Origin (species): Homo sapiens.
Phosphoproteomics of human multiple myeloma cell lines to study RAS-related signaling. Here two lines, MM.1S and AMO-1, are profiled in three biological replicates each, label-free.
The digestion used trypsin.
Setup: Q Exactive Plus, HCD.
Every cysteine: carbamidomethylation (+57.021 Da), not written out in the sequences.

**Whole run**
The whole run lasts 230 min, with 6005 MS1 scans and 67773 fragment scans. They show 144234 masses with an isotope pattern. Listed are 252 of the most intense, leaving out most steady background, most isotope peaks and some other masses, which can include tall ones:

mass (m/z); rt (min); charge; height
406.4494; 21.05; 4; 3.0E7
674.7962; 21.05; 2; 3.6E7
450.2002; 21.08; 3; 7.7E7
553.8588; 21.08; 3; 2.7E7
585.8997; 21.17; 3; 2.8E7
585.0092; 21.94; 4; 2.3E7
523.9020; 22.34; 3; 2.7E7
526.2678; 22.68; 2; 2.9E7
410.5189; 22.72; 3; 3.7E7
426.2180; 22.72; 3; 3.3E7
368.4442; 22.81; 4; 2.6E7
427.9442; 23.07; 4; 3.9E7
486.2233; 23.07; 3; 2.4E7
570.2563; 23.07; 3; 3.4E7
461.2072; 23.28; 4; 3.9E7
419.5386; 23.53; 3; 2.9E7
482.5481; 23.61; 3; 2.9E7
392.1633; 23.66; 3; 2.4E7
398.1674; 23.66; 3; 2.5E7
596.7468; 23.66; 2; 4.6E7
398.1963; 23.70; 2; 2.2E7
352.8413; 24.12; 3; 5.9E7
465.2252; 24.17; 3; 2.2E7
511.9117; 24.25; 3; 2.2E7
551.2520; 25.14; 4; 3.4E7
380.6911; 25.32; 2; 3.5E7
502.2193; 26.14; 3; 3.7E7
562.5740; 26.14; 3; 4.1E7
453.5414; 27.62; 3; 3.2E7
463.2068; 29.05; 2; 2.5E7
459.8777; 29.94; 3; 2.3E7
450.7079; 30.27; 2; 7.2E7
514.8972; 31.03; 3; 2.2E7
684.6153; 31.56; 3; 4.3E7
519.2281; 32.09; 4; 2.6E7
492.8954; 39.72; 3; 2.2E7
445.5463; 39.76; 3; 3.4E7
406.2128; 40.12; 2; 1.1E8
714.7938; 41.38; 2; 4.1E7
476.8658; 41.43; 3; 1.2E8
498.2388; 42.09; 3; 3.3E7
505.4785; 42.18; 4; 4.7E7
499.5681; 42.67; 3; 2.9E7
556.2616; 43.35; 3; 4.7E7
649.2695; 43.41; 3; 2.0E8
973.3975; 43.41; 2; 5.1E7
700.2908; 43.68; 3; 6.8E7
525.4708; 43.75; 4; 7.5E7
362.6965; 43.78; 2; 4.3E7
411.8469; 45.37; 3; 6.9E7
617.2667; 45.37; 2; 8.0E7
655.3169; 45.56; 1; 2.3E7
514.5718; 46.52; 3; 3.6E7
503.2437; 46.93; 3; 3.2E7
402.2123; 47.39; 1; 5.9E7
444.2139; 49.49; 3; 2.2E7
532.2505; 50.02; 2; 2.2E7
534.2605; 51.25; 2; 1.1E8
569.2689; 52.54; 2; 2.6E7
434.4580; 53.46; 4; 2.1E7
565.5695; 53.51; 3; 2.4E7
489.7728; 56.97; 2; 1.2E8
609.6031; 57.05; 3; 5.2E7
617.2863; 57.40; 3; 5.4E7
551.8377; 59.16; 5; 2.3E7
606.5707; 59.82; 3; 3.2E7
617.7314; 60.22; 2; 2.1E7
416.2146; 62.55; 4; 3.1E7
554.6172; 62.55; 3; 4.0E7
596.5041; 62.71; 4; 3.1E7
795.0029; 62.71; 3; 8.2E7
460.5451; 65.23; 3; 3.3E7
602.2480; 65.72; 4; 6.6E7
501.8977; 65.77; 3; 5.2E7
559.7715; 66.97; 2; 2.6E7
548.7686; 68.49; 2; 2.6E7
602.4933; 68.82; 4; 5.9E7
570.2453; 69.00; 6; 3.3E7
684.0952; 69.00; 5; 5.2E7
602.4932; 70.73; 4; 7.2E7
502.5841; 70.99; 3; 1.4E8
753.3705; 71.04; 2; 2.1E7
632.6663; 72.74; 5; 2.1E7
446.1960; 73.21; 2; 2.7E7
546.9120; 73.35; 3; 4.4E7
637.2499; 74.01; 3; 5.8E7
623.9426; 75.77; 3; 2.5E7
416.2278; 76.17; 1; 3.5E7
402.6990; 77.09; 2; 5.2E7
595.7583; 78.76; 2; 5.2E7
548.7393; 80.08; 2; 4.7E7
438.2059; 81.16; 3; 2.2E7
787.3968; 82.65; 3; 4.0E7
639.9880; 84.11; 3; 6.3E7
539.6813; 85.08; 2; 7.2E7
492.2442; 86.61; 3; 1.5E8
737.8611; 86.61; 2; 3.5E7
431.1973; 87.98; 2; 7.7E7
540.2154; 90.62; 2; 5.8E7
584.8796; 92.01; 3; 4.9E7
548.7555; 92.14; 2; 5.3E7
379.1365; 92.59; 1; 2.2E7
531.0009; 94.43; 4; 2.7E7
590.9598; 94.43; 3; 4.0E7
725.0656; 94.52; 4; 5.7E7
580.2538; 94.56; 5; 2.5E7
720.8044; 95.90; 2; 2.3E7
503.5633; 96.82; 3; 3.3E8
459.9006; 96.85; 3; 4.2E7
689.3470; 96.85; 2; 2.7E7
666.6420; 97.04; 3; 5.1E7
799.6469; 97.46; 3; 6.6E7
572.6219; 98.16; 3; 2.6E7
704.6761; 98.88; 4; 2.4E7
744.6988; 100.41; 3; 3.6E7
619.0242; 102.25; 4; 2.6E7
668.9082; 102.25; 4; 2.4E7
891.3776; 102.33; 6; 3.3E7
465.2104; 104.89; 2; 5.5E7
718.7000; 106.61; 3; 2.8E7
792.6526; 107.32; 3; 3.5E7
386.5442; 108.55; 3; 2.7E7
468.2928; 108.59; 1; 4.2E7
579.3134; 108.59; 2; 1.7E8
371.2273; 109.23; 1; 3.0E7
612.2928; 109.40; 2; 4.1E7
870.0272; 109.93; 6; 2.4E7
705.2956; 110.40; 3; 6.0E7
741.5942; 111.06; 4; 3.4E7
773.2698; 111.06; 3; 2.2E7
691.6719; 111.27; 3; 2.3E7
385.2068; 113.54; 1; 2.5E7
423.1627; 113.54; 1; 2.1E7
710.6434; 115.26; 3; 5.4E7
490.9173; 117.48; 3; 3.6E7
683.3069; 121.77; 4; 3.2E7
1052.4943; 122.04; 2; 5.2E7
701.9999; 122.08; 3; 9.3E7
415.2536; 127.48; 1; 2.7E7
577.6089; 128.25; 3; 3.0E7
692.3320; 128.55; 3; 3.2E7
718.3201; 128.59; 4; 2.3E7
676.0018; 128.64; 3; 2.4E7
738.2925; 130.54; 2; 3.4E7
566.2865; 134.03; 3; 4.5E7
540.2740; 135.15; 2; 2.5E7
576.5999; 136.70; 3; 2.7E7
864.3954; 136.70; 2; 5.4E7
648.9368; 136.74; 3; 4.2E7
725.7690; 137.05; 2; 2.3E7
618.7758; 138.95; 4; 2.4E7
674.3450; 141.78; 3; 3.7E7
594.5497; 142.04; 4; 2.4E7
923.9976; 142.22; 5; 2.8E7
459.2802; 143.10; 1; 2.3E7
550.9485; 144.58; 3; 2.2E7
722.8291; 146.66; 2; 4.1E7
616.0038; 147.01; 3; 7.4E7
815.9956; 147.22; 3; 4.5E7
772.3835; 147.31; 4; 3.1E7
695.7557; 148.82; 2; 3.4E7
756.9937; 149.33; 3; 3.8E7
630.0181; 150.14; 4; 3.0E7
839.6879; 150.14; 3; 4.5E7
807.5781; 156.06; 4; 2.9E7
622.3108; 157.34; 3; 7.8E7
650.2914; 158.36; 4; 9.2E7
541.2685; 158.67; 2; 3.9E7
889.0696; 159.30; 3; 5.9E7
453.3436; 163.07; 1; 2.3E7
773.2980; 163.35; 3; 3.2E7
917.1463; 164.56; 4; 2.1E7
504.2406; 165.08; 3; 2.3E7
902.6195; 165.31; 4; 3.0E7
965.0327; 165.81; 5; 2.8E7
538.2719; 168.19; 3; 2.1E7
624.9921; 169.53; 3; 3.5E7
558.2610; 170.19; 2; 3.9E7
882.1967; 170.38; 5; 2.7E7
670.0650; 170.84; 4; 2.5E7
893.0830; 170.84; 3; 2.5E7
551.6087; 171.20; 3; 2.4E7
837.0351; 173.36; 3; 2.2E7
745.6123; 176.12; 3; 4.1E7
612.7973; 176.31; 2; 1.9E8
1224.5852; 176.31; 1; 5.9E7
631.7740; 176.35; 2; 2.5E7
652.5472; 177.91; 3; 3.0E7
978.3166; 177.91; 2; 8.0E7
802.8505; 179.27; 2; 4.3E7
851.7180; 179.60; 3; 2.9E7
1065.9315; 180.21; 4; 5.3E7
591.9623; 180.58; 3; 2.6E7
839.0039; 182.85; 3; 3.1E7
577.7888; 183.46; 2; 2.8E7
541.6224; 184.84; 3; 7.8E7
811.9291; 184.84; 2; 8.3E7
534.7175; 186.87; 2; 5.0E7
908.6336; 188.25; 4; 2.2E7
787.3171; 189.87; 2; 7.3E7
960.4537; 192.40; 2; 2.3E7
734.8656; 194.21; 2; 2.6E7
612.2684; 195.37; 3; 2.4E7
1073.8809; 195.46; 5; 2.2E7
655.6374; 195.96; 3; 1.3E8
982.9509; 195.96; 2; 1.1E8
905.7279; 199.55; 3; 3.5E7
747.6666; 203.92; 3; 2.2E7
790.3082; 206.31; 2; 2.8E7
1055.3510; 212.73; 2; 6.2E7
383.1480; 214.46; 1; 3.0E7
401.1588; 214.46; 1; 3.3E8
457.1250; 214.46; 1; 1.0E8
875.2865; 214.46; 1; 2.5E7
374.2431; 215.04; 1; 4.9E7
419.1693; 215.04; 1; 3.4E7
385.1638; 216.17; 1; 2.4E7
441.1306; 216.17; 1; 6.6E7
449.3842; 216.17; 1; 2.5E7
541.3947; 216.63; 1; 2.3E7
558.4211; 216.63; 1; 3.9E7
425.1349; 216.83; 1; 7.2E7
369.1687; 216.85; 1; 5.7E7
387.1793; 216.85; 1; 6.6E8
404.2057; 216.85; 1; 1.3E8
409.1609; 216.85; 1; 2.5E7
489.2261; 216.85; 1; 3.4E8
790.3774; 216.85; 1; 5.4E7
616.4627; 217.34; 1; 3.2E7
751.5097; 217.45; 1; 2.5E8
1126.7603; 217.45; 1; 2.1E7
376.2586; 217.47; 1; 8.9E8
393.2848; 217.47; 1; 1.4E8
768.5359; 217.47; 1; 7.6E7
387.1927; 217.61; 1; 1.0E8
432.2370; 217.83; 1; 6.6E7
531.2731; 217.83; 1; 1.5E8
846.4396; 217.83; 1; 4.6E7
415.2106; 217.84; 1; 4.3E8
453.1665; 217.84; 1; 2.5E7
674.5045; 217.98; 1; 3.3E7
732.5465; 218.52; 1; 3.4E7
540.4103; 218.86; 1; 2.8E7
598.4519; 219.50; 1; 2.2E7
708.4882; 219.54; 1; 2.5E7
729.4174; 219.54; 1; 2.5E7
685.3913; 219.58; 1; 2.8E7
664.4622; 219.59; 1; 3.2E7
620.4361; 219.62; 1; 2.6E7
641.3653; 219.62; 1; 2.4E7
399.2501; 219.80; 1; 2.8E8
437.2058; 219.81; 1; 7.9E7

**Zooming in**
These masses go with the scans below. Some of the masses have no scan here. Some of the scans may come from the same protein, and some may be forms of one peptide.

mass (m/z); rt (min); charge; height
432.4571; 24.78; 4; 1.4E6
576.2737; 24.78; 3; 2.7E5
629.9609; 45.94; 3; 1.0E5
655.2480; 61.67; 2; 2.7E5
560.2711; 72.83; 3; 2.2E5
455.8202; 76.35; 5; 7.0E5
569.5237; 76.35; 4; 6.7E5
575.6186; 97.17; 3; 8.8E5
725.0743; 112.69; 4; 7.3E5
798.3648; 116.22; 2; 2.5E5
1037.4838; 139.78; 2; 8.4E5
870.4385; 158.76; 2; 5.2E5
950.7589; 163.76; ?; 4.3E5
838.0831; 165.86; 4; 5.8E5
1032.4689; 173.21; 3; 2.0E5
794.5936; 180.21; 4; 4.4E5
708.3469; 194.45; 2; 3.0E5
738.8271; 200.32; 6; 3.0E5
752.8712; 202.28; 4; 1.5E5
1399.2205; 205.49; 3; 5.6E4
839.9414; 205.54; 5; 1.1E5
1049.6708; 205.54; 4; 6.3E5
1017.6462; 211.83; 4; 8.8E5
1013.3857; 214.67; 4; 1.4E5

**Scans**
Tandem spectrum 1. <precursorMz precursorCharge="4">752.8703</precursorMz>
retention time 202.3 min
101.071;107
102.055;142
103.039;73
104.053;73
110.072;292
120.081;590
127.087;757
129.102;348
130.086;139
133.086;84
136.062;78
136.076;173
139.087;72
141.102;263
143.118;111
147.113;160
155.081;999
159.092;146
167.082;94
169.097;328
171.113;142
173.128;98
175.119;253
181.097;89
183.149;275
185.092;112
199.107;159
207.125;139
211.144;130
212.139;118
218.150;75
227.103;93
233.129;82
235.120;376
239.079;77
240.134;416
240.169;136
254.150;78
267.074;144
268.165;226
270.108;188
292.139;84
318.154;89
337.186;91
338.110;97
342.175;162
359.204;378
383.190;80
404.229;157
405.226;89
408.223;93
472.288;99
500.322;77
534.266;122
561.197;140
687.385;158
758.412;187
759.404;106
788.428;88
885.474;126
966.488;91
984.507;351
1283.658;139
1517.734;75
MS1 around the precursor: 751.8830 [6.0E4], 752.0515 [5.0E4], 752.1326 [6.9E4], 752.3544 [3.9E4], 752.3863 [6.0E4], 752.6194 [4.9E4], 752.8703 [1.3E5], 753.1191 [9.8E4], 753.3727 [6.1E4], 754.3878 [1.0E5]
Best match: GPILGS(+79.97)PHT(+79.97)PLFLPHGLEPEAGGTLPSR with an M+1 precursor (fairly confident, 90%)
Fragment ions:
175.119 y1 +R
359.204 y3 +PS
472.288 y4 +L
687.385 y7 +GGT
758.412 y8 +A
984.507 y10 +PE
1283.658 y13 +GLE
155.081 b2 +GP
268.165 b3 +I
342.175 y3-NH3
127.087 a2
240.169 a3
143.118 int LG-CO
167.082 int PS-H2O
171.113 int LG
183.149 int PI-CO
185.092 int PS
199.107 int EP-CO
207.125 int PH-CO
211.144 int PI
227.103 int EP
235.120 int PH
292.139 int PHG
338.110 int LGS(+79.97)
405.226 int LPHG
534.266 int PHGLE
102.055 imm E
110.072 imm H
120.081 imm F

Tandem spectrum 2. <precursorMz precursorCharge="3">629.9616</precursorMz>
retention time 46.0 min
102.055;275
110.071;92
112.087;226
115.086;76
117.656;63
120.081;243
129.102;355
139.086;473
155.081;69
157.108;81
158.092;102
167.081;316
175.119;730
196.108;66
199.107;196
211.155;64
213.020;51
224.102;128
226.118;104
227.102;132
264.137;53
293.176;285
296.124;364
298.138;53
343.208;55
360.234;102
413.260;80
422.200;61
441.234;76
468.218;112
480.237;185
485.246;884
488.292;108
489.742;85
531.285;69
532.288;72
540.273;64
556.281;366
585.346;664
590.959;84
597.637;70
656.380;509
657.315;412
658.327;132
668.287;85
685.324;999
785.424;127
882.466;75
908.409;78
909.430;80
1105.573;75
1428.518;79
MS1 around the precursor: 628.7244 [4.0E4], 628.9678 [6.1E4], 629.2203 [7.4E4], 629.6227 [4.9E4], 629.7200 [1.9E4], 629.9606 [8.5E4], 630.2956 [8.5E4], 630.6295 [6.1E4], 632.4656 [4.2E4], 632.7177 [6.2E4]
Best match: RVNDAEPGS(+79.97)PEAPQGKR (confident, 99%)
Fragment ions:
175.119 y1 +R
360.234 y3 +GK
488.292 y4 +Q
585.346 y5 +P
293.176 y5²⁺
656.380 y6 +A
785.424 y7 +E
485.246 b4
556.281 b5 +A
685.324 b6 +E
157.108 y1-H2O
158.092 y1-NH3
343.208 y3-NH3
1105.573 y11-H3PO4
468.218 b4-NH3
155.081 int PG
199.107 int EP-CO
226.118 int PQ
227.102 int EP
298.138 int AEP
102.055 imm E
112.087 imm R-NH3

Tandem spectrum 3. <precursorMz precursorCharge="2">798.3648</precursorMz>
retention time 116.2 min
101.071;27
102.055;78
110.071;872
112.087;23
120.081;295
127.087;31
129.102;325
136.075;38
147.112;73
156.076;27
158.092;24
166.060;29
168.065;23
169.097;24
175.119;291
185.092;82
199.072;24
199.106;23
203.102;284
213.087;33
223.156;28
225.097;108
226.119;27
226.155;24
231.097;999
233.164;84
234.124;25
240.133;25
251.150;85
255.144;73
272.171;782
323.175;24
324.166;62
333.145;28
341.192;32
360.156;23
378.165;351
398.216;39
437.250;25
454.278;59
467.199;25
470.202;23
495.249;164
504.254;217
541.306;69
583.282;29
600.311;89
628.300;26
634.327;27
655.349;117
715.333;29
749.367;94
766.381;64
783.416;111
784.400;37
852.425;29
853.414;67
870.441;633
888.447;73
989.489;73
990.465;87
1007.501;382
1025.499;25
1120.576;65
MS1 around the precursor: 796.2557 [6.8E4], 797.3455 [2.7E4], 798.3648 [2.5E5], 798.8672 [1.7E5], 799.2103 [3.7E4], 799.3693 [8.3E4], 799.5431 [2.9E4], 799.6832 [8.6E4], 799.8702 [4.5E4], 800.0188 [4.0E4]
Best match: TEFLHSQNSLS(+79.97)PR (confident, 98%)
Fragment ions:
175.119 y1 +R
272.171 y2 +P
231.097 b2 +TE
378.165 b3 +F
715.333 b6 +LHS
158.092 y1-NH3
255.144 y2-NH3
341.192 y3-H3PO4
454.278 y4-H3PO4
541.306 y5-H3PO4
655.349 y6-H3PO4
783.416 y7-H3PO4
870.441 y8-H3PO4
1007.501 y9-H3PO4
504.254 y9-H3PO4²⁺
1120.576 y10-H3PO4
634.327 y11-H3PO4²⁺
213.087 b2-H2O
360.156 b3-H2O
203.102 a2
749.367 p-H3PO4²⁺
223.156 int LH-CO
225.097 int HS
251.150 int LH
398.216 int FLH
467.199 int HSQN
101.071 imm Q
102.055 imm E
110.071 imm H
112.087 imm R-NH3
120.081 imm F

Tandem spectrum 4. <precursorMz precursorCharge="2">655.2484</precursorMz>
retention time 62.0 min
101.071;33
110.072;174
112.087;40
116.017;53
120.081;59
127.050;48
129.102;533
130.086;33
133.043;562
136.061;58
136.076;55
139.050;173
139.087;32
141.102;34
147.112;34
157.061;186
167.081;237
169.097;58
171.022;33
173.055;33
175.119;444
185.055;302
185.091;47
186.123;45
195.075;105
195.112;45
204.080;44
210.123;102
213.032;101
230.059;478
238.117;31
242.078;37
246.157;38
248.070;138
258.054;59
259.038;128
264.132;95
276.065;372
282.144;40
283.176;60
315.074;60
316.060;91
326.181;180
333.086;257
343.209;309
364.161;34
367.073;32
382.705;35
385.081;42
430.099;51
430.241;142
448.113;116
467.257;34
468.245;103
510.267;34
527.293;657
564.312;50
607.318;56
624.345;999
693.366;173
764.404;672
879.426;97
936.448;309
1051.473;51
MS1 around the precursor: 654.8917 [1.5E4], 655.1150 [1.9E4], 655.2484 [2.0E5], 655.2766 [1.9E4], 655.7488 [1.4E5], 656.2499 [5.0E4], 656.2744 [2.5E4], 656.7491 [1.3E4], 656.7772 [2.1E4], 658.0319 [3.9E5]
Best match: CDGDAS(+79.97)PPSPAR (confident, 99%)
Fragment ions:
175.119 y1 +R
246.157 y2 +A
343.209 y3 +P
430.241 y4 +S
527.293 y5 +P
624.345 y6 +P
276.065 b2 +CD
333.086 b3 +G
448.113 b4 +D
326.181 y3-NH3
510.267 y5-NH3
607.318 y6-NH3
693.366 y7-H3PO4
764.404 y8-H3PO4
382.705 y8-H3PO4²⁺
879.426 y9-H3PO4
936.448 y10-H3PO4
1051.473 y11-H3PO4
258.054 b2-H2O
315.074 b3-H2O
430.099 b4-H2O
133.043 a1
248.070 a2
141.102 int PA-CO
167.081 int PS-H2O
169.097 int PA
173.055 int DG
185.091 int PS
195.112 int PP
264.132 int PPS-H2O
282.144 int PPS
112.087 imm R-NH3

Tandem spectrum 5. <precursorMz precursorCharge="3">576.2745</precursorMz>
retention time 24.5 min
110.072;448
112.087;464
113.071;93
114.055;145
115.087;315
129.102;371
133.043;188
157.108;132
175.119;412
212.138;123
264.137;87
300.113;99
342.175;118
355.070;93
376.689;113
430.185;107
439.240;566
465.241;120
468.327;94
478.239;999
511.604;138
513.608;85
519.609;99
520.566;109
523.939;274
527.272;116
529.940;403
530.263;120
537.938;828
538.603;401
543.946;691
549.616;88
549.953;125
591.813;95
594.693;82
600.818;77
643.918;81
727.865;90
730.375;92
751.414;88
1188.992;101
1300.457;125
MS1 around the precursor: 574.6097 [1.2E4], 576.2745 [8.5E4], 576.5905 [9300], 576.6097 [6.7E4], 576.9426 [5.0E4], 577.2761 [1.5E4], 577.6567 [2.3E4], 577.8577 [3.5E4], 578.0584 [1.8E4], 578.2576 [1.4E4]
Best match: (+42.01)-ACRPRS(+79.97)PPRHQSR (confident, 99%)
Fragment ions:
175.119 y1 +R
527.272 y4 +HQS
264.137 y4²⁺
439.240 y7²⁺ +PPR
114.055 b1 +(+42.01)-A
430.185 b3 +CR
342.175 b5²⁺ +PR
157.108 y1-H2O
376.689 b6-H3PO4²⁺
727.865 b12-H3PO4²⁺
110.072 imm H
112.087 imm R-NH3
133.043 imm C(cam)

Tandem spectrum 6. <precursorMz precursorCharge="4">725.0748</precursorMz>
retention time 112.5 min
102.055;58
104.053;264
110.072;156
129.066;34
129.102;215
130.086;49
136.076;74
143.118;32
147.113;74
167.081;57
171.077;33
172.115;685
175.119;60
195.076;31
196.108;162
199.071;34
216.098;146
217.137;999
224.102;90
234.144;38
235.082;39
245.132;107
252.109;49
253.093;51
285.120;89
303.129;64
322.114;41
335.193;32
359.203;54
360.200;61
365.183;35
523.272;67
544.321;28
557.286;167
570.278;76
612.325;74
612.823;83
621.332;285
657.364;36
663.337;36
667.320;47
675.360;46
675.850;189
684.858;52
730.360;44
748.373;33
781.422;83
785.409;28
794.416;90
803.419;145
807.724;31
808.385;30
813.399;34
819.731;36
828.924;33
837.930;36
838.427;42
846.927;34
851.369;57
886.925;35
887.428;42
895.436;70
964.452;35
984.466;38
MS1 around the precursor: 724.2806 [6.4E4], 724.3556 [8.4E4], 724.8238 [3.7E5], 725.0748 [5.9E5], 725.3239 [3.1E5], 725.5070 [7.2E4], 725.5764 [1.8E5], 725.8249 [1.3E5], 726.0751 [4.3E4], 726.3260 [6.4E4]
Best match: MITNSLNHDS(+79.97)PPST(+79.97)PPRRPDTSTSK with an M+1 precursor (tentative, 50%); else MITNSLNHDS(+79.97)PPS(+79.97)TPPRRPDTSTSK with an M+1 precursor (doubtful, 20%); else MITNS(+79.97)LNHDSPPST(+79.97)PPRRPDTSTSK with an M+1 precursor (doubtful, 5%); else MIT(+79.97)NSLNHDSPPST(+79.97)PPRRPDTSTSK with an M+1 precursor (doubtful, 5%)
These differ only in where the modification sits.
Fragment ions (top candidate):
147.113 y1 +K
234.144 y2 +S
335.193 y3 +T
523.272 y5 +TS
621.332 y11²⁺
245.132 b2 +MI
129.102 y1-H2O
130.086 y1-NH3
612.325 y11-H2O²⁺
612.823 y11-NH3²⁺
803.419 y15-H3PO4²⁺
886.925 y16-H3PO4²⁺
217.137 a2
285.120 int TNS-H2O
303.129 int TNS
104.053 imm M
110.072 imm H
887.428 y16-H3PO4²⁺ isotope

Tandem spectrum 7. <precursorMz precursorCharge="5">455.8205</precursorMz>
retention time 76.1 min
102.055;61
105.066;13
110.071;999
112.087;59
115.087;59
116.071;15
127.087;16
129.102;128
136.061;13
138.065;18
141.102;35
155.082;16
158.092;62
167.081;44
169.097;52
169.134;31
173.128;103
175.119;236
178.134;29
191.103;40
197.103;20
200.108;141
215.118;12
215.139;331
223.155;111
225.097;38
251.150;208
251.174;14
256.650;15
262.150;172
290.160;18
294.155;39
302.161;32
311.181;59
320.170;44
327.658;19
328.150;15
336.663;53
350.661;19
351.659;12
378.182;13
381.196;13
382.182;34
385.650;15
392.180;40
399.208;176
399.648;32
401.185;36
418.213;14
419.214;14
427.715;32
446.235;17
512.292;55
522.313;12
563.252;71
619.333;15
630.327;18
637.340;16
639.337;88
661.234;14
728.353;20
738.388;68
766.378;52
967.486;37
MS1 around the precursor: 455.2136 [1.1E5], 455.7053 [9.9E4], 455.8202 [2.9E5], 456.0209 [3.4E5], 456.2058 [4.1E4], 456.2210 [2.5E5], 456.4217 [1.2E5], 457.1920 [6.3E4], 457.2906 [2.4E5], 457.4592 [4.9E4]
Best match: HLS(+79.97)QDHTVPGRPAASELHSR (confident, 99%)
Fragment ions:
175.119 y1 +R
262.150 y2 +S
399.208 y3 +H
200.108 y3²⁺
512.292 y4 +L
256.650 y4²⁺
967.486 y9
639.337 y12²⁺ +PGR
251.150 b2 +HL
661.234 b5 +S(+79.97)QD
399.648 b6²⁺ +H
158.092 y1-NH3
381.196 y3-H2O
382.182 y3-NH3
191.103 y3-H2O²⁺
630.327 y12-H2O²⁺
320.170 b3-H3PO4
563.252 b5-H3PO4
350.661 b6-H3PO4²⁺
401.185 b7-H3PO4²⁺
223.155 a2
127.087 int PG-CO
141.102 int PA-CO
155.082 int PG
169.097 int PA
197.103 int HS-CO
225.097 int HS
311.181 int PGR
102.055 imm E
110.071 imm H
112.087 imm R-NH3

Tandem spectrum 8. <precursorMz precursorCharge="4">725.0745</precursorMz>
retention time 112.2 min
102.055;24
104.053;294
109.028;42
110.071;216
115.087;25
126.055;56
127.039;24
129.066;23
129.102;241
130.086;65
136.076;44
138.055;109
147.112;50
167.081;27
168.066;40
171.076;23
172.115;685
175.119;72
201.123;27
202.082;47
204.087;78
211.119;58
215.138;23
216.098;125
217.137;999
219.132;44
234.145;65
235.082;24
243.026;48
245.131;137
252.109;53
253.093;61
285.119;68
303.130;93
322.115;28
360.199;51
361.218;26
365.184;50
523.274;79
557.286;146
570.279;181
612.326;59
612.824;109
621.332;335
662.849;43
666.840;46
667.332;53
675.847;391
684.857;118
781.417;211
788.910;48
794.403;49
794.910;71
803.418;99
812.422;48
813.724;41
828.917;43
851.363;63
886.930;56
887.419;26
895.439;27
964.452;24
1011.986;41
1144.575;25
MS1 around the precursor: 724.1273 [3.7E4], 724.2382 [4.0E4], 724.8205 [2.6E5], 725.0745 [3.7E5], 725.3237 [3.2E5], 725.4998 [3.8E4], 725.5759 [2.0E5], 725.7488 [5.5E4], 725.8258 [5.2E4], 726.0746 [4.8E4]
Best match: MITNSLNHDS(+79.97)PPST(+79.97)PPRRPDTSTSK with an M+1 precursor (leaning, 70%); else MITNS(+79.97)LNHDSPPST(+79.97)PPRRPDTSTSK with an M+1 precursor (doubtful, 5%)
These differ only in where the modification sits.
Fragment ions (top candidate):
147.112 y1 +K
234.145 y2 +S
523.274 y5 +TST
621.332 y11²⁺
245.131 b2 +MI
129.102 y1-H2O
130.086 y1-NH3
612.326 y11-H2O²⁺
612.824 y11-NH3²⁺
662.849 y12-H3PO4²⁺
803.418 y15-H3PO4²⁺
217.137 a2
285.119 int TNS-H2O
303.130 int TNS
104.053 imm M
110.071 imm H

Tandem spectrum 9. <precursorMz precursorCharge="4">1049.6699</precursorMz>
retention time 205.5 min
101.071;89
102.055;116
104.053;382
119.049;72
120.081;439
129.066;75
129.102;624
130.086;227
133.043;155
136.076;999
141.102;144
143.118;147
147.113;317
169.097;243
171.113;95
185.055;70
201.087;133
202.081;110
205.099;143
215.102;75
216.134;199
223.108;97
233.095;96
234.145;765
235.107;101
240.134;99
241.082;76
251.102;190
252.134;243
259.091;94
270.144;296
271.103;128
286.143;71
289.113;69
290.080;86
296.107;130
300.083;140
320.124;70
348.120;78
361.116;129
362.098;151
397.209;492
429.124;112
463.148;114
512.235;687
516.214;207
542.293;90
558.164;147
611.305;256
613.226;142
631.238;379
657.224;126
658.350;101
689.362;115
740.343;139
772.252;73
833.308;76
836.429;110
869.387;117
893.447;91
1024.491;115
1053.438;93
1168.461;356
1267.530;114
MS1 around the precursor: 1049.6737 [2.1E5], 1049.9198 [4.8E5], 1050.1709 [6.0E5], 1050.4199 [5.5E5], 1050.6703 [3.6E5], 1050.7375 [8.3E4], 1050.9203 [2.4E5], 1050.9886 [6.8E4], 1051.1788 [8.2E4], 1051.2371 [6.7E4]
Best match: KQLGDFFGMSNSYAECYPATMDDMAVDS(+79.97)DEEVDYSK (fairly confident, 90%)
Fragment ions:
147.113 y1 +K
234.145 y2 +S
397.209 y3 +Y
512.235 y4 +D
611.305 y5 +V
740.343 y6 +E
869.387 y7 +E
542.293 b5
689.362 b6 +F
836.429 b7 +F
893.447 b8 +G
1024.491 b9 +M
129.102 y1-H2O
130.086 y1-NH3
216.134 y2-H2O
1053.438 y9-H3PO4
1168.461 y10-H3PO4
1267.530 y11-H3PO4
240.134 b2-NH3
120.081 b2-H2O²⁺
141.102 int PA-CO
143.118 int LG-CO
169.097 int PA
171.113 int LG
201.087 int AE
202.081 int SN
205.099 int TM-CO
215.102 int VD
223.108 int SY-CO
233.095 int TM
235.107 int YA
241.082 int EE-H2O
251.102 int SY
252.134 int PAT-H2O
259.091 int EE
270.144 int PAT
271.103 int SNS-H2O
289.113 int SNS
290.080 int EC
320.124 int GDF
348.120 int TMD
361.116 int AEC
463.148 int TMDD
516.214 int PATMD
631.238 int PATMDD
101.071 imm Q
102.055 imm E
104.053 imm M
133.043 imm C(cam)
136.076 imm Y

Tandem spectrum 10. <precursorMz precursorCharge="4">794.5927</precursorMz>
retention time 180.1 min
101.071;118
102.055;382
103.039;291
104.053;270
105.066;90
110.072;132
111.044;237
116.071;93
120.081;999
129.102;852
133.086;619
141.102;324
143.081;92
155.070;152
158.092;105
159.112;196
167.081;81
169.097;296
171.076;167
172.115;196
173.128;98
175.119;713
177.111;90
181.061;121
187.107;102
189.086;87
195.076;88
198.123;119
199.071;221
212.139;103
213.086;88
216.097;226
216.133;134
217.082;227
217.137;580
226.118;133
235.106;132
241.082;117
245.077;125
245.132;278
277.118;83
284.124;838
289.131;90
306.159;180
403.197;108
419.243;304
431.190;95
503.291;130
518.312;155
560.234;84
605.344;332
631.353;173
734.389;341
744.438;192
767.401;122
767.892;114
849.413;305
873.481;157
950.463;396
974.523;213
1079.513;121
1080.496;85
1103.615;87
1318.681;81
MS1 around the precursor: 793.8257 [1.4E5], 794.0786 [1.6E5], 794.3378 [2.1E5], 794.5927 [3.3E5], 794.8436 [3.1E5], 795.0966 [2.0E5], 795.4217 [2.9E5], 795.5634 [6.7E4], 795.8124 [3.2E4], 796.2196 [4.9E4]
Best match: KSSSGSSDSKESMST(+79.97)VPADFETDESVLMR with an M+1 precursor (doubtful, 15%); else KSSSGSSDSKESMS(+79.97)TVPADFETDESVLMR with an M+1 precursor (doubtful, 15%); else KSSSGSSDSKES(+79.97)MSTVPADFETDESVLMR with an M+1 precursor (doubtful, 15%); else KSS(+79.97)SGSSDSKESMSTVPADFETDESVLMR with an M+1 precursor (doubtful, 10%)
These differ only in where the modification sits.
Fragment ions (top candidate):
175.119 y1 +R
306.159 y2 +M
419.243 y3 +L
518.312 y4 +V
605.344 y5 +S
734.389 y6 +E
849.413 y7 +D
950.463 y8 +T
1079.513 y9 +E
216.133 b2 +KS
158.092 y1-NH3
289.131 y2-NH3
198.123 b2-H2O
143.081 b3-H2O²⁺
284.124 int PAD
431.190 int PADF
560.234 int PADFE
102.055 imm E
104.053 imm M
120.081 imm F

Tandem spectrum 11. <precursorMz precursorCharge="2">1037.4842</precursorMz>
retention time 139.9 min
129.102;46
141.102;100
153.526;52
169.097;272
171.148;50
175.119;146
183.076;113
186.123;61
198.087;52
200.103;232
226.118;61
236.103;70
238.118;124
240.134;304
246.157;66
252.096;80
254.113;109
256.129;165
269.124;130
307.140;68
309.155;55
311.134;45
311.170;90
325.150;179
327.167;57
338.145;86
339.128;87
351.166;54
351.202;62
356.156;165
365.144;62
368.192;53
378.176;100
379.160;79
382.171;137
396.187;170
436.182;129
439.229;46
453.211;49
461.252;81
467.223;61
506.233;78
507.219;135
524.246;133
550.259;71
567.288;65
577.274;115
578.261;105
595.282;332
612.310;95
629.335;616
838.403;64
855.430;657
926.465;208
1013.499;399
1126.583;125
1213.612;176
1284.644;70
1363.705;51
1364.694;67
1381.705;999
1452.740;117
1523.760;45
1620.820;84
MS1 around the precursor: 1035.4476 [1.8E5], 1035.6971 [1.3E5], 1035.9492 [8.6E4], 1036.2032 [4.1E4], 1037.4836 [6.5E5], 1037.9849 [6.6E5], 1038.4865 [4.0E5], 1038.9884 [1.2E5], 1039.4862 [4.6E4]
Best match: AQSS(+79.97)PAAPASLSAPEPASQAR (tentative, 55%); else AQS(+79.97)SPAAPASLSAPEPASQAR (tentative, 40%)
These differ only in where the modification sits.
Fragment ions (top candidate):
175.119 y1 +R
246.157 y2 +A
629.335 y6
855.430 y8 +PE
926.465 y9 +A
1013.499 y10 +S
1126.583 y11 +L
1213.612 y12 +S
1284.644 y13 +A
1381.705 y14 +P
1452.740 y15 +A
1620.820 y17 +PA
200.103 b2 +AQ
612.310 y6-NH3
838.403 y8-NH3
1363.705 y14-H2O
183.076 b2-NH3
269.124 b3-H2O
356.156 b4-H3PO4
453.211 b5-H3PO4
524.246 b6-H3PO4
595.282 b7-H3PO4
141.102 int PA-CO
169.097 int PA
238.118 int PAS-H2O
240.134 int PAA
256.129 int PAS
311.170 int AAPA
327.167 int APAS

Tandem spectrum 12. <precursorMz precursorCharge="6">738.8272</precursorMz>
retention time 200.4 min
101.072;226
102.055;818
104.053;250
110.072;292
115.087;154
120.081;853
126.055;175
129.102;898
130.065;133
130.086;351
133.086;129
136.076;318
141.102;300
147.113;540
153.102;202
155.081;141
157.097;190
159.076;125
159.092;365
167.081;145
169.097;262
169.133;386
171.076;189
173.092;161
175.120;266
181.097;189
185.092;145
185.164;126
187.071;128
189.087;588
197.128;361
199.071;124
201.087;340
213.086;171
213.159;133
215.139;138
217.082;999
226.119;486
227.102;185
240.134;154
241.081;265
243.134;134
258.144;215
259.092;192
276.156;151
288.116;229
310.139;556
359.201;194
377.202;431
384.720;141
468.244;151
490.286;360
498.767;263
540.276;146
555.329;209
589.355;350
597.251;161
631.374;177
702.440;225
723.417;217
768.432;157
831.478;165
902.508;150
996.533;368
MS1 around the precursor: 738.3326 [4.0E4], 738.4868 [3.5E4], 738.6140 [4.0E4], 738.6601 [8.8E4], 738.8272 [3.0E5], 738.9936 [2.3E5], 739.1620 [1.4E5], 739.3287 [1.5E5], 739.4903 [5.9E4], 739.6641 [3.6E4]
Best match: LSNPQIEWQNS(+79.97)TIDSEDGEQFDNMTDGVAEPMHGSLAGVK with an M+1 precursor (doubtful, 20%); else LSNPQIEWQNSTIDS(+79.97)EDGEQFDNMTDGVAEPMHGSLAGVK with an M+1 precursor (doubtful, 15%); else LSNPQIEWQNST(+79.97)IDSEDGEQFDNMTDGVAEPMHGSLAGVK with an M+1 precursor (doubtful, 10%); else LSNPQIEWQNSTIDSEDGEQFDNMT(+79.97)DGVAEPMHGSLAGVK with an M+1 precursor (doubtful, 5%)
These differ only in where the modification sits.
Fragment ions (top candidate):
147.113 y1 +K
631.374 y7
768.432 y8 +H
384.720 y8²⁺
996.533 y10 +PM
498.767 y10²⁺
540.276 b5
129.102 y1-H2O
130.086 y1-NH3
240.134 int GSL-H2O
258.144 int GSL
468.244 int PQIE
101.072 imm Q
102.055 imm E
104.053 imm M
110.072 imm H
120.081 imm F
159.092 imm W

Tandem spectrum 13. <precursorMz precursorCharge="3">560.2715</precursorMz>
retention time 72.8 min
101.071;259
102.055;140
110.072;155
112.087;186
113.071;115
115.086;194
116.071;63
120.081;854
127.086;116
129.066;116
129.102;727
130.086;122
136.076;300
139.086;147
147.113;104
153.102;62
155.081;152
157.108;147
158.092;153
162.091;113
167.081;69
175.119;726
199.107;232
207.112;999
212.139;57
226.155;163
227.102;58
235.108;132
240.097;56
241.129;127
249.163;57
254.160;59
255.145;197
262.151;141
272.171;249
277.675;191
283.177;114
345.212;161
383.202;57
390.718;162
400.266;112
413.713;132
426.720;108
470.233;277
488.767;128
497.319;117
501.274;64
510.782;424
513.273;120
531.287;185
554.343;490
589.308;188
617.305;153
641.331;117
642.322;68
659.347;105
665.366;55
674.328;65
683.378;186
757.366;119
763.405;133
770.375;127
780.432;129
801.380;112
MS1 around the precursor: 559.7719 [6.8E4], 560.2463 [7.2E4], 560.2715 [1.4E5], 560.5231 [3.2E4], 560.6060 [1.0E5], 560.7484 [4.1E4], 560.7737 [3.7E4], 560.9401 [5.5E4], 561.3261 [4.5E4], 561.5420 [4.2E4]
Best match: RPESFTT(+79.97)PEGPKPR (tentative, 60%); else RPESFT(+79.97)TPEGPKPR (tentative, 40%)
These differ only in where the modification sits.
Fragment ions (top candidate):
175.119 y1 +R
272.171 y2 +P
400.266 y3 +K
497.319 y4 +P
249.163 y4²⁺
554.343 y5 +G
277.675 y5²⁺
683.378 y6 +E
780.432 y7 +P
390.718 y7²⁺
254.160 b2 +RP
383.202 b3 +E
470.233 b4 +S
617.305 b5 +F
157.108 y1-H2O
158.092 y1-NH3
255.145 y2-NH3
665.366 y6-H2O
763.405 y7-NH3
801.380 b7-H3PO4
589.308 a5
283.177 int GPK
102.055 imm E
112.087 imm R-NH3
120.081 imm F

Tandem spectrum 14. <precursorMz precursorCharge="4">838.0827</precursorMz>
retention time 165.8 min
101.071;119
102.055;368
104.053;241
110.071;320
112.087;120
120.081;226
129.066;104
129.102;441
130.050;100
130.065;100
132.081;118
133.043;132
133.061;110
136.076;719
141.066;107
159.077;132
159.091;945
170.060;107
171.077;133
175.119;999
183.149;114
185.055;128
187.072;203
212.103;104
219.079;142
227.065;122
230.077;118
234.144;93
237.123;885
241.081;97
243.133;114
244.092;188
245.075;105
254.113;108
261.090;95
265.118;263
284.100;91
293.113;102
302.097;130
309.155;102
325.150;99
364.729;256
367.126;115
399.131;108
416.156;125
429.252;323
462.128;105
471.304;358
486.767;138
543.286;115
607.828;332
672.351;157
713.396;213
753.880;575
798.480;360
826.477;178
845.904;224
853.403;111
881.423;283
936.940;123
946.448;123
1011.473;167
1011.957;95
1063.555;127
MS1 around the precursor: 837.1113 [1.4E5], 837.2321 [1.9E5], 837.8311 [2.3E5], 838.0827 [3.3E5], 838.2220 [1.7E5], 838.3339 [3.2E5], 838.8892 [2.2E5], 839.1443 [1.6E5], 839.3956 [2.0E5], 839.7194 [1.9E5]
Best match: TYWNDSCGEDMEAS(+79.97)DYELEDETRPAKR with an M+2 precursor (fairly confident, 90%)
Fragment ions:
175.119 y1 +R
471.304 y4 +PAK
364.729 y6²⁺ +TR
429.252 y7²⁺ +E
486.767 y8²⁺ +D
607.828 y10²⁺ +LE
672.351 y11²⁺ +E
753.880 y12²⁺ +Y
265.118 b2 +TY
845.904 y14-H3PO4²⁺
881.423 y15-H3PO4²⁺
1011.473 y17-H3PO4²⁺
237.123 a2
159.077 int GE-CO
187.072 int GE
227.065 int ED-H2O
230.077 int ND
243.133 int EL
245.075 int ED
261.090 int ME
293.113 int YE
302.097 int GED
416.156 int WND
462.128 int CGED
102.055 imm E
104.053 imm M
112.087 imm R-NH3
133.043 imm C(cam)
136.076 imm Y
159.091 imm W

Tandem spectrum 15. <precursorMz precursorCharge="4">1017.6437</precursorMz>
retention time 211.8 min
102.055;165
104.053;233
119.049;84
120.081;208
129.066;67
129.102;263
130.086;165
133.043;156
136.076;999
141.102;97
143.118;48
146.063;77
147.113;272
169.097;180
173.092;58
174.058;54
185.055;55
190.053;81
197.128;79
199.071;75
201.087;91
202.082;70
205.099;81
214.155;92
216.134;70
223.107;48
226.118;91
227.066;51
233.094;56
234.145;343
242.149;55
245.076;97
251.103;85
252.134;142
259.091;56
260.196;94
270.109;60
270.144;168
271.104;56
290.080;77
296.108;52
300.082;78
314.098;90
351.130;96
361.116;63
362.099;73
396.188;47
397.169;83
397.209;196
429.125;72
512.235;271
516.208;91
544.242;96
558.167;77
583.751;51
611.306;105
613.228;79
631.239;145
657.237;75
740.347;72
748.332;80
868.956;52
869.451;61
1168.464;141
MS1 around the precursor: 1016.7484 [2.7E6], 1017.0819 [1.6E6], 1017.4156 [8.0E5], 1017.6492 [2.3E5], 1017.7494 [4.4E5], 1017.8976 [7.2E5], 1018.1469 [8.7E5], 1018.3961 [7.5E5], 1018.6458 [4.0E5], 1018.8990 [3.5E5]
Best match: QLGDFFGMSNSYAECYPATMDDMAVDS(+79.97)DEEVDYSK (doubtful, 25%); else QLGDFFGMSNS(+79.97)YAECYPATMDDMAVDSDEEVDYSK (doubtful, 15%); else QLGDFFGMS(+79.97)NSYAECYPATMDDMAVDSDEEVDYSK (doubtful, 15%)
These differ only in where the modification sits.
Fragment ions (top candidate):
147.113 y1 +K
234.145 y2 +S
397.209 y3 +Y
512.235 y4 +D
611.306 y5 +V
740.347 y6 +E
242.149 b2 +QL
129.102 y1-H2O
130.086 y1-NH3
216.134 y2-H2O
1168.464 y10-H3PO4
396.188 b4-H2O
397.169 b4-NH3
544.242 b5-NH3
748.332 b7-NH3
214.155 a2
141.102 int PA-CO
169.097 int PA
173.092 int AT
201.087 int AE
202.082 int SN
205.099 int FG
223.107 int SY-CO
227.066 int DE-H2O
233.094 int TM
245.076 int DE
251.103 int SY
252.134 int PAT-H2O
259.091 int EE
270.144 int PAT
290.080 int EC
361.116 int AEC
362.099 int MDD
516.208 int PATMD
631.239 int PATMDD
102.055 imm E
104.053 imm M
120.081 imm F
133.043 imm C(cam)
136.076 imm Y

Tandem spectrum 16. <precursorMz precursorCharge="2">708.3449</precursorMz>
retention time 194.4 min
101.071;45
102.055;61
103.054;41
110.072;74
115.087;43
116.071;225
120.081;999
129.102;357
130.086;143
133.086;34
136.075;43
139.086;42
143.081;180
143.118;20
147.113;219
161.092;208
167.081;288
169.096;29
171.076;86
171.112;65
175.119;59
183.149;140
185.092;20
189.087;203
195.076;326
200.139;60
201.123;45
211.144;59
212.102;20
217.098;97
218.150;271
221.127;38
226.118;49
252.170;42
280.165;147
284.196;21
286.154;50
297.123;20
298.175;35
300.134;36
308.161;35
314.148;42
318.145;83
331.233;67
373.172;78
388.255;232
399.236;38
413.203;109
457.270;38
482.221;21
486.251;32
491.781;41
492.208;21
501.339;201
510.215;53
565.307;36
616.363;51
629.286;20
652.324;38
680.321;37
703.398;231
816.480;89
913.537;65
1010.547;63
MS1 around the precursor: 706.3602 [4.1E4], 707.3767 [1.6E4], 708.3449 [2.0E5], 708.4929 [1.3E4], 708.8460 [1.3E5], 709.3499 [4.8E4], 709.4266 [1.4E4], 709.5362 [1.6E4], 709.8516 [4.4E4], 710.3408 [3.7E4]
Best match: STFS(+79.97)PISDIGLAK (confident, 99%)
Fragment ions:
147.113 y1 +K
218.150 y2 +A
331.233 y3 +L
388.255 y4 +G
501.339 y5 +I
616.363 y6 +D
703.398 y7 +S
816.480 y8 +I
913.537 y9 +P
457.270 y9²⁺
189.087 b2 +ST
129.102 y1-H2O
130.086 y1-NH3
200.139 y2-H2O
201.123 y2-NH3
491.781 y10-H3PO4²⁺
171.076 b2-H2O
318.145 b3-H2O
161.092 a2
308.161 a3
143.118 int IG-CO
171.112 int IG
183.149 int PI-CO
211.144 int PI
280.165 int PIS-H2O
284.196 int IGL
298.175 int PIS
373.172 int SDIG
413.203 int PISD
120.081 imm F

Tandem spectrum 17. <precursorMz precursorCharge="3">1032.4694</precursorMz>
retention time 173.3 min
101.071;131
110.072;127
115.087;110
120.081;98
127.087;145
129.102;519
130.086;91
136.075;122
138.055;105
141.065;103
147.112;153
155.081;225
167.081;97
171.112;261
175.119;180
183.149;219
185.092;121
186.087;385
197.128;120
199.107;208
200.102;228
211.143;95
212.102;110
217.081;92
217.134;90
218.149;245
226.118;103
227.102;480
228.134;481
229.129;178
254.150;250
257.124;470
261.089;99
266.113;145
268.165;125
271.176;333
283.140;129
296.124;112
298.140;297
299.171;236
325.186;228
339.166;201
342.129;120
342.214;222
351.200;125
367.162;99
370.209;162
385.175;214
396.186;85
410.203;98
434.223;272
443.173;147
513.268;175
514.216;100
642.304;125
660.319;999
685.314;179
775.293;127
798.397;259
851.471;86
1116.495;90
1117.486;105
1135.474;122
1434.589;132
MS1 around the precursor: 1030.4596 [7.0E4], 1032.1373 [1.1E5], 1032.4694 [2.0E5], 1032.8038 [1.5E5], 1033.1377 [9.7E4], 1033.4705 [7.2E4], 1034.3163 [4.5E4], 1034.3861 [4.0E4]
Best match: LGGAAQGPLPEASKGDLPSDSGFS(+79.97)DPESEAK with an M+1 precursor (tentative, 60%); else LGGAAQGPLPEASKGDLPSDS(+79.97)GFSDPESEAK with an M+1 precursor (doubtful, 25%)
These differ only in where the modification sits.
Fragment ions (top candidate):
147.112 y1 +K
218.149 y2 +A
434.223 y4 +SE
660.319 y6 +PE
171.112 b2 +LG
228.134 b3 +G
299.171 b4 +A
370.209 b5 +A
129.102 y1-H2O
130.086 y1-NH3
642.304 y6-H2O
1434.589 y14-H3PO4
1116.495 y22-H3PO4²⁺
271.176 a4
342.214 a5
186.087 int GGA
200.102 int GAA
257.124 int AQG
268.165 int GPL
283.140 int QGP
298.140 int PEA
342.129 int DPE
443.173 int PESE
513.268 int PEASK
514.216 int PESEA
101.071 imm Q
120.081 imm F

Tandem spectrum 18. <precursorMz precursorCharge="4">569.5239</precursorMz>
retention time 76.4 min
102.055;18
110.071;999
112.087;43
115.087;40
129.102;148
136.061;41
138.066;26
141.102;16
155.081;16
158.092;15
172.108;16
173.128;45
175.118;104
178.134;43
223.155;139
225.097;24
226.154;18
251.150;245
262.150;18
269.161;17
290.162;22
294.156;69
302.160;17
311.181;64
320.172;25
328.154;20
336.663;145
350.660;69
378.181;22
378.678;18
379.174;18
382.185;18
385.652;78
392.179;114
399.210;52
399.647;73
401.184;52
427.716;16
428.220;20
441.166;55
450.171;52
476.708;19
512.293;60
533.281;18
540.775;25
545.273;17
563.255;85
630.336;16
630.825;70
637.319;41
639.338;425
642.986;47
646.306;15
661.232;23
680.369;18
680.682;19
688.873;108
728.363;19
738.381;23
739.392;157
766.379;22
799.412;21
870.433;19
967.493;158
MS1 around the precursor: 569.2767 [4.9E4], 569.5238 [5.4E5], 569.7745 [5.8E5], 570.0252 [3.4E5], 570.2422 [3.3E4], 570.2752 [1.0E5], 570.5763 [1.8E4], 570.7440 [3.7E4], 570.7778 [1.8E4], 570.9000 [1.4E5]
The same neutral mass as scan 7, at another charge and at about the same time. Recurring here: scan 7's b5, b6²⁺, y1, y2, y3, y4, y9 and y12²⁺.
Best match: HLS(+79.97)QDHTVPGRPAASELHSR (confident, 99%)
Fragment ions:
175.118 y1 +R
262.150 y2 +S
399.210 y3 +H
512.293 y4 +L
728.363 y6 +SE
799.412 y7 +A
870.433 y8 +A
967.493 y9 +P
639.338 y12²⁺ +PGR
688.873 y13²⁺ +V
739.392 y14²⁺ +T
251.150 b2 +HL
661.232 b5 +S(+79.97)QD
399.647 b6²⁺ +H
450.171 b7²⁺ +T
158.092 y1-NH3
382.185 y3-NH3
630.336 y12-H2O²⁺
630.825 y12-NH3²⁺
680.369 y13-NH3²⁺
320.172 b3-H3PO4
563.255 b5-H3PO4
350.660 b6-H3PO4²⁺
401.184 b7-H3PO4²⁺
441.166 b7-H2O²⁺
223.155 a2
155.081 int PG
225.097 int HS
311.181 int PGR
102.055 imm E
110.071 imm H
112.087 imm R-NH3

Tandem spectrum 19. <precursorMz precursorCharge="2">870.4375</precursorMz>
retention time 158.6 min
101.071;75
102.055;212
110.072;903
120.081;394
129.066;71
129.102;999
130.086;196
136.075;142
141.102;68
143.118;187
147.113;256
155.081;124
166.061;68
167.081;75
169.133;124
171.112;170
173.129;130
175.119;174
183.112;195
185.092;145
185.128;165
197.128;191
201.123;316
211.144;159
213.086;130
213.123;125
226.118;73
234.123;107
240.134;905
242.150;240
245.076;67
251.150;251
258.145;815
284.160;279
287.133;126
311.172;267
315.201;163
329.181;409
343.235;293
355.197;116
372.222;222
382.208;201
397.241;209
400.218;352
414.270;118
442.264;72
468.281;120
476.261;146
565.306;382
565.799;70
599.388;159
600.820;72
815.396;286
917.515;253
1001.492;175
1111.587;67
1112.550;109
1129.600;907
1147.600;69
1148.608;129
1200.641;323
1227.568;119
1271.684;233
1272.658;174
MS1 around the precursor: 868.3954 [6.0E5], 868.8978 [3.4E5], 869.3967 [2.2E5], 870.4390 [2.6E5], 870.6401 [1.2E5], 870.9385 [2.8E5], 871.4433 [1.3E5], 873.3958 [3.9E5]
Best match: LSGLAAPDYTRLS(+79.97)PAK (tentative, 60%); else LSGLAAPDYT(+79.97)RLSPAK (tentative, 40%)
These differ only in where the modification sits.
Fragment ions (top candidate):
147.113 y1 +K
315.201 y3 +PA
1227.568 y10
201.123 b2 +LS
258.145 b3 +G
442.264 b5 +LA
129.102 y1-H2O
130.086 y1-NH3
917.515 y8-H3PO4
1129.600 y10-H3PO4
565.306 y10-H3PO4²⁺
1200.641 y11-H3PO4
600.820 y11-H3PO4²⁺
1271.684 y12-H3PO4
183.112 b2-H2O
240.134 b3-H2O
173.129 a2
414.270 a5
242.150 int GLA
329.181 int SGLA
136.075 imm Y

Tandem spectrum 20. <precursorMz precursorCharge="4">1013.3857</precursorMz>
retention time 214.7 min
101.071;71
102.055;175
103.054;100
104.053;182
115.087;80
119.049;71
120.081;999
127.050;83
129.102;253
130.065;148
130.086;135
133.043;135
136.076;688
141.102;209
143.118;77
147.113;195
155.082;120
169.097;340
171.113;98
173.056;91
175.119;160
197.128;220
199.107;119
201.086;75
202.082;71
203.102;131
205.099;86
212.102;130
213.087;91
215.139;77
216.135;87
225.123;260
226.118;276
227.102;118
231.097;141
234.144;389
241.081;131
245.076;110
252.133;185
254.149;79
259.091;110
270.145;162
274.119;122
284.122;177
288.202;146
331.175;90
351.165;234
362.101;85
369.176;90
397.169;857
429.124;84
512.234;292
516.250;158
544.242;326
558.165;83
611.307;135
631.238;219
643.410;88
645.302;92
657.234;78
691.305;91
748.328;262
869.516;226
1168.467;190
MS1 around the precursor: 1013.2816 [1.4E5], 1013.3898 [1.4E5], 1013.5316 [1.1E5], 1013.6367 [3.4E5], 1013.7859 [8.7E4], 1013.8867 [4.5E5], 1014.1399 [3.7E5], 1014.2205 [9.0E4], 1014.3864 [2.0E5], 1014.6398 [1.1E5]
Best match: (-17.03)-QLGDFFGMSNSYAECYPATMDDMAVDS(+79.97)DEEVDYSK (doubtful, 30%); else (-17.03)-QLGDFFGMSNS(+79.97)YAECYPATMDDMAVDSDEEVDYSK (doubtful, 25%); else (-17.03)-QLGDFFGMS(+79.97)NSYAECYPATMDDMAVDSDEEVDYSK (doubtful, 15%); else (-17.03)-QLGDFFGMSNSY(+79.97)AECYPATMDDMAVDSDEEVDYSK (doubtful, 5%)
These differ only in where the modification sits.
Fragment ions (top candidate):
147.113 y1 +K
234.144 y2 +S
199.107 y3²⁺ +Y
512.234 y4 +D
611.307 y5 +V
225.123 b2 +(-17.03)-QL
397.169 b4 +GD
544.242 b5 +F
691.305 b6 +F
748.328 b7 +G
129.102 y1-H2O
130.086 y1-NH3
216.135 y2-H2O
1168.467 y10-H3PO4
197.128 a2
254.149 a3
369.176 a4
141.102 int PA-CO
143.118 int LG-CO
169.097 int PA
171.113 int LG
173.056 int GD
201.086 int AE
202.082 int SN
205.099 int FG
231.097 int EE-CO
241.081 int EE-H2O
245.076 int DE
252.133 int PAT-H2O
259.091 int EE
270.145 int PAT
362.101 int MDD
631.238 int PATMDD
101.071 imm Q
102.055 imm E
104.053 imm M
120.081 imm F
133.043 imm C(cam)
136.076 imm Y

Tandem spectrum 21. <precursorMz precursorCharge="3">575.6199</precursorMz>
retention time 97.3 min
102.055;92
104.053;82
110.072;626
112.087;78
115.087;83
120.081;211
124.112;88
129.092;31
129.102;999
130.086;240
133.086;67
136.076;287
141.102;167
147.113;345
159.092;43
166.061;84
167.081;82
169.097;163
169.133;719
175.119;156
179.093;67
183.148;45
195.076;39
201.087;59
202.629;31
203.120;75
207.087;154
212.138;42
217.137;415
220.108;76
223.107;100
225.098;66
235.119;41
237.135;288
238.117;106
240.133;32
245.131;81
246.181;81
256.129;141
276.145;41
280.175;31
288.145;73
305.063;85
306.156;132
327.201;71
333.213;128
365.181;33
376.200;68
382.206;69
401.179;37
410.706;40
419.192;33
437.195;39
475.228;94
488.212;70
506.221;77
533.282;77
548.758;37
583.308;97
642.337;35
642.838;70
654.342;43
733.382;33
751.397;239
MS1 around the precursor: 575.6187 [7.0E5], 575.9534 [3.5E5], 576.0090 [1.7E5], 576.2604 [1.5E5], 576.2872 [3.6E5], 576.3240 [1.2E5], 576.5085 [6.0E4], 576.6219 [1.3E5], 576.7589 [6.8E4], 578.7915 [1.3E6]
Best match: IMVHS(+79.97)PTKPASYSVK (fairly confident, 85%); else IMVHSPT(+79.97)KPASYSVK (doubtful, 10%)
These differ only in where the modification sits.
Fragment ions (top candidate):
147.113 y1 +K
246.181 y2 +V
333.213 y3 +S
583.308 y5 +SY
654.342 y6 +A
751.397 y7 +P
376.200 y7²⁺
245.131 b2 +IM
129.102 y1-H2O
130.086 y1-NH3
733.382 y7-H2O
642.337 y12-H3PO4²⁺
217.137 a2
238.117 int PAS-H2O
256.129 int PAS
327.201 int PTK
419.192 int PASY
506.221 int PASYS
104.053 imm M
110.072 imm H
136.076 imm Y

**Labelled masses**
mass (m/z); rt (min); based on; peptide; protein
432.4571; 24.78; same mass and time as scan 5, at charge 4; (+42.01)-ACRPRS(+79.97)PPRHQSR; SLBP
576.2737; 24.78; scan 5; (+42.01)-ACRPRS(+79.97)PPRHQSR; SLBP
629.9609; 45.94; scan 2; RVNDAEPGS(+79.97)PEAPQGKR; DDX51
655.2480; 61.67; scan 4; CDGDAS(+79.97)PPSPAR; SLBP
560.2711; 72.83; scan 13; RPESFTT(+79.97)PEGPKPR (site uncertain); SLBP
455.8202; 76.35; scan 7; HLS(+79.97)QDHTVPGRPAASELHSR; DOT1L
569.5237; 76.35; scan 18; HLS(+79.97)QDHTVPGRPAASELHSR; DOT1L
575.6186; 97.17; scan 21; IMVHS(+79.97)PTKPASYSVK (site uncertain); MYSM1
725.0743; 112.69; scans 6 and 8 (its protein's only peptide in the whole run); MITNSLNHDS(+79.97)PPST(+79.97)PPRRPDTSTSK with an M+1 precursor (uncertain); C19orf47, if the peptide is right (rests on one peptide)
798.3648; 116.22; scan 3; TEFLHSQNSLS(+79.97)PR; SIPA1
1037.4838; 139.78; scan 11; AQSS(+79.97)PAAPASLSAPEPASQAR (site uncertain); HDAC7
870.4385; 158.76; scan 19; LSGLAAPDYTRLS(+79.97)PAK (site uncertain); DOT1L
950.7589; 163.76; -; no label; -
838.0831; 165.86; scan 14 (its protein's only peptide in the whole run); TYWNDSCGEDMEAS(+79.97)DYELEDETRPAKR with an M+2 precursor; WEE1 (rests on one peptide)
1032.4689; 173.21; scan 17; LGGAAQGPLPEASKGDLPSDSGFS(+79.97)DPESEAK with an M+1 precursor (site uncertain); DOT1L
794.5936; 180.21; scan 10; KSSSGSSDSKESMST(+79.97)VPADFETDESVLMR with an M+1 precursor (only a guess); SLBP, if the peptide is right
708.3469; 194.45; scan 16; STFS(+79.97)PISDIGLAK; DOT1L
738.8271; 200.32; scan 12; LSNPQIEWQNS(+79.97)TIDSEDGEQFDNMTDGVAEPMHGSLAGVK with an M+1 precursor (only a guess); ADNP, if the peptide is right
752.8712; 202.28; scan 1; GPILGS(+79.97)PHT(+79.97)PLFLPHGLEPEAGGTLPSR with an M+1 precursor; HDAC7
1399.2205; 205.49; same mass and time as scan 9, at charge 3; KQLGDFFGMSNSYAECYPATMDDMAVDS(+79.97)DEEVDYSK; IK
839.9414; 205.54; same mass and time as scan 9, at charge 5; KQLGDFFGMSNSYAECYPATMDDMAVDS(+79.97)DEEVDYSK; IK
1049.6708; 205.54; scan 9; KQLGDFFGMSNSYAECYPATMDDMAVDS(+79.97)DEEVDYSK; IK
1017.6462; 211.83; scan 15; QLGDFFGMSNSYAECYPATMDDMAVDS(+79.97)DEEVDYSK (only a guess); IK, if the peptide is right
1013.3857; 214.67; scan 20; (-17.03)-QLGDFFGMSNSYAECYPATMDDMAVDS(+79.97)DEEVDYSK (only a guess); IK, if the peptide is right

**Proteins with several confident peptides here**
- Scans 1 and 11: 2 peptides of Histone deacetylase 7 (HDAC7, Q8WUI4). These scans cover residues 278-305 and 484-504 of its 952 residues.
- Scans 4, 5 and 13: 3 peptides of Histone RNA hairpin-binding protein (SLBP, Q14493). These scans cover residues 2-26 and 56-69 of its 270 residues. Scan 10 may belong here too.
- Scans 7, 16, 17, 18 and 19: 4 peptides of Histone-lysine N-methyltransferase, H3 lysine-79 specific (DOT1L, Q8TEK3). These scans cover residues 763-778, 784-803, 1012-1042 and 1243-1255 of its 1537 residues.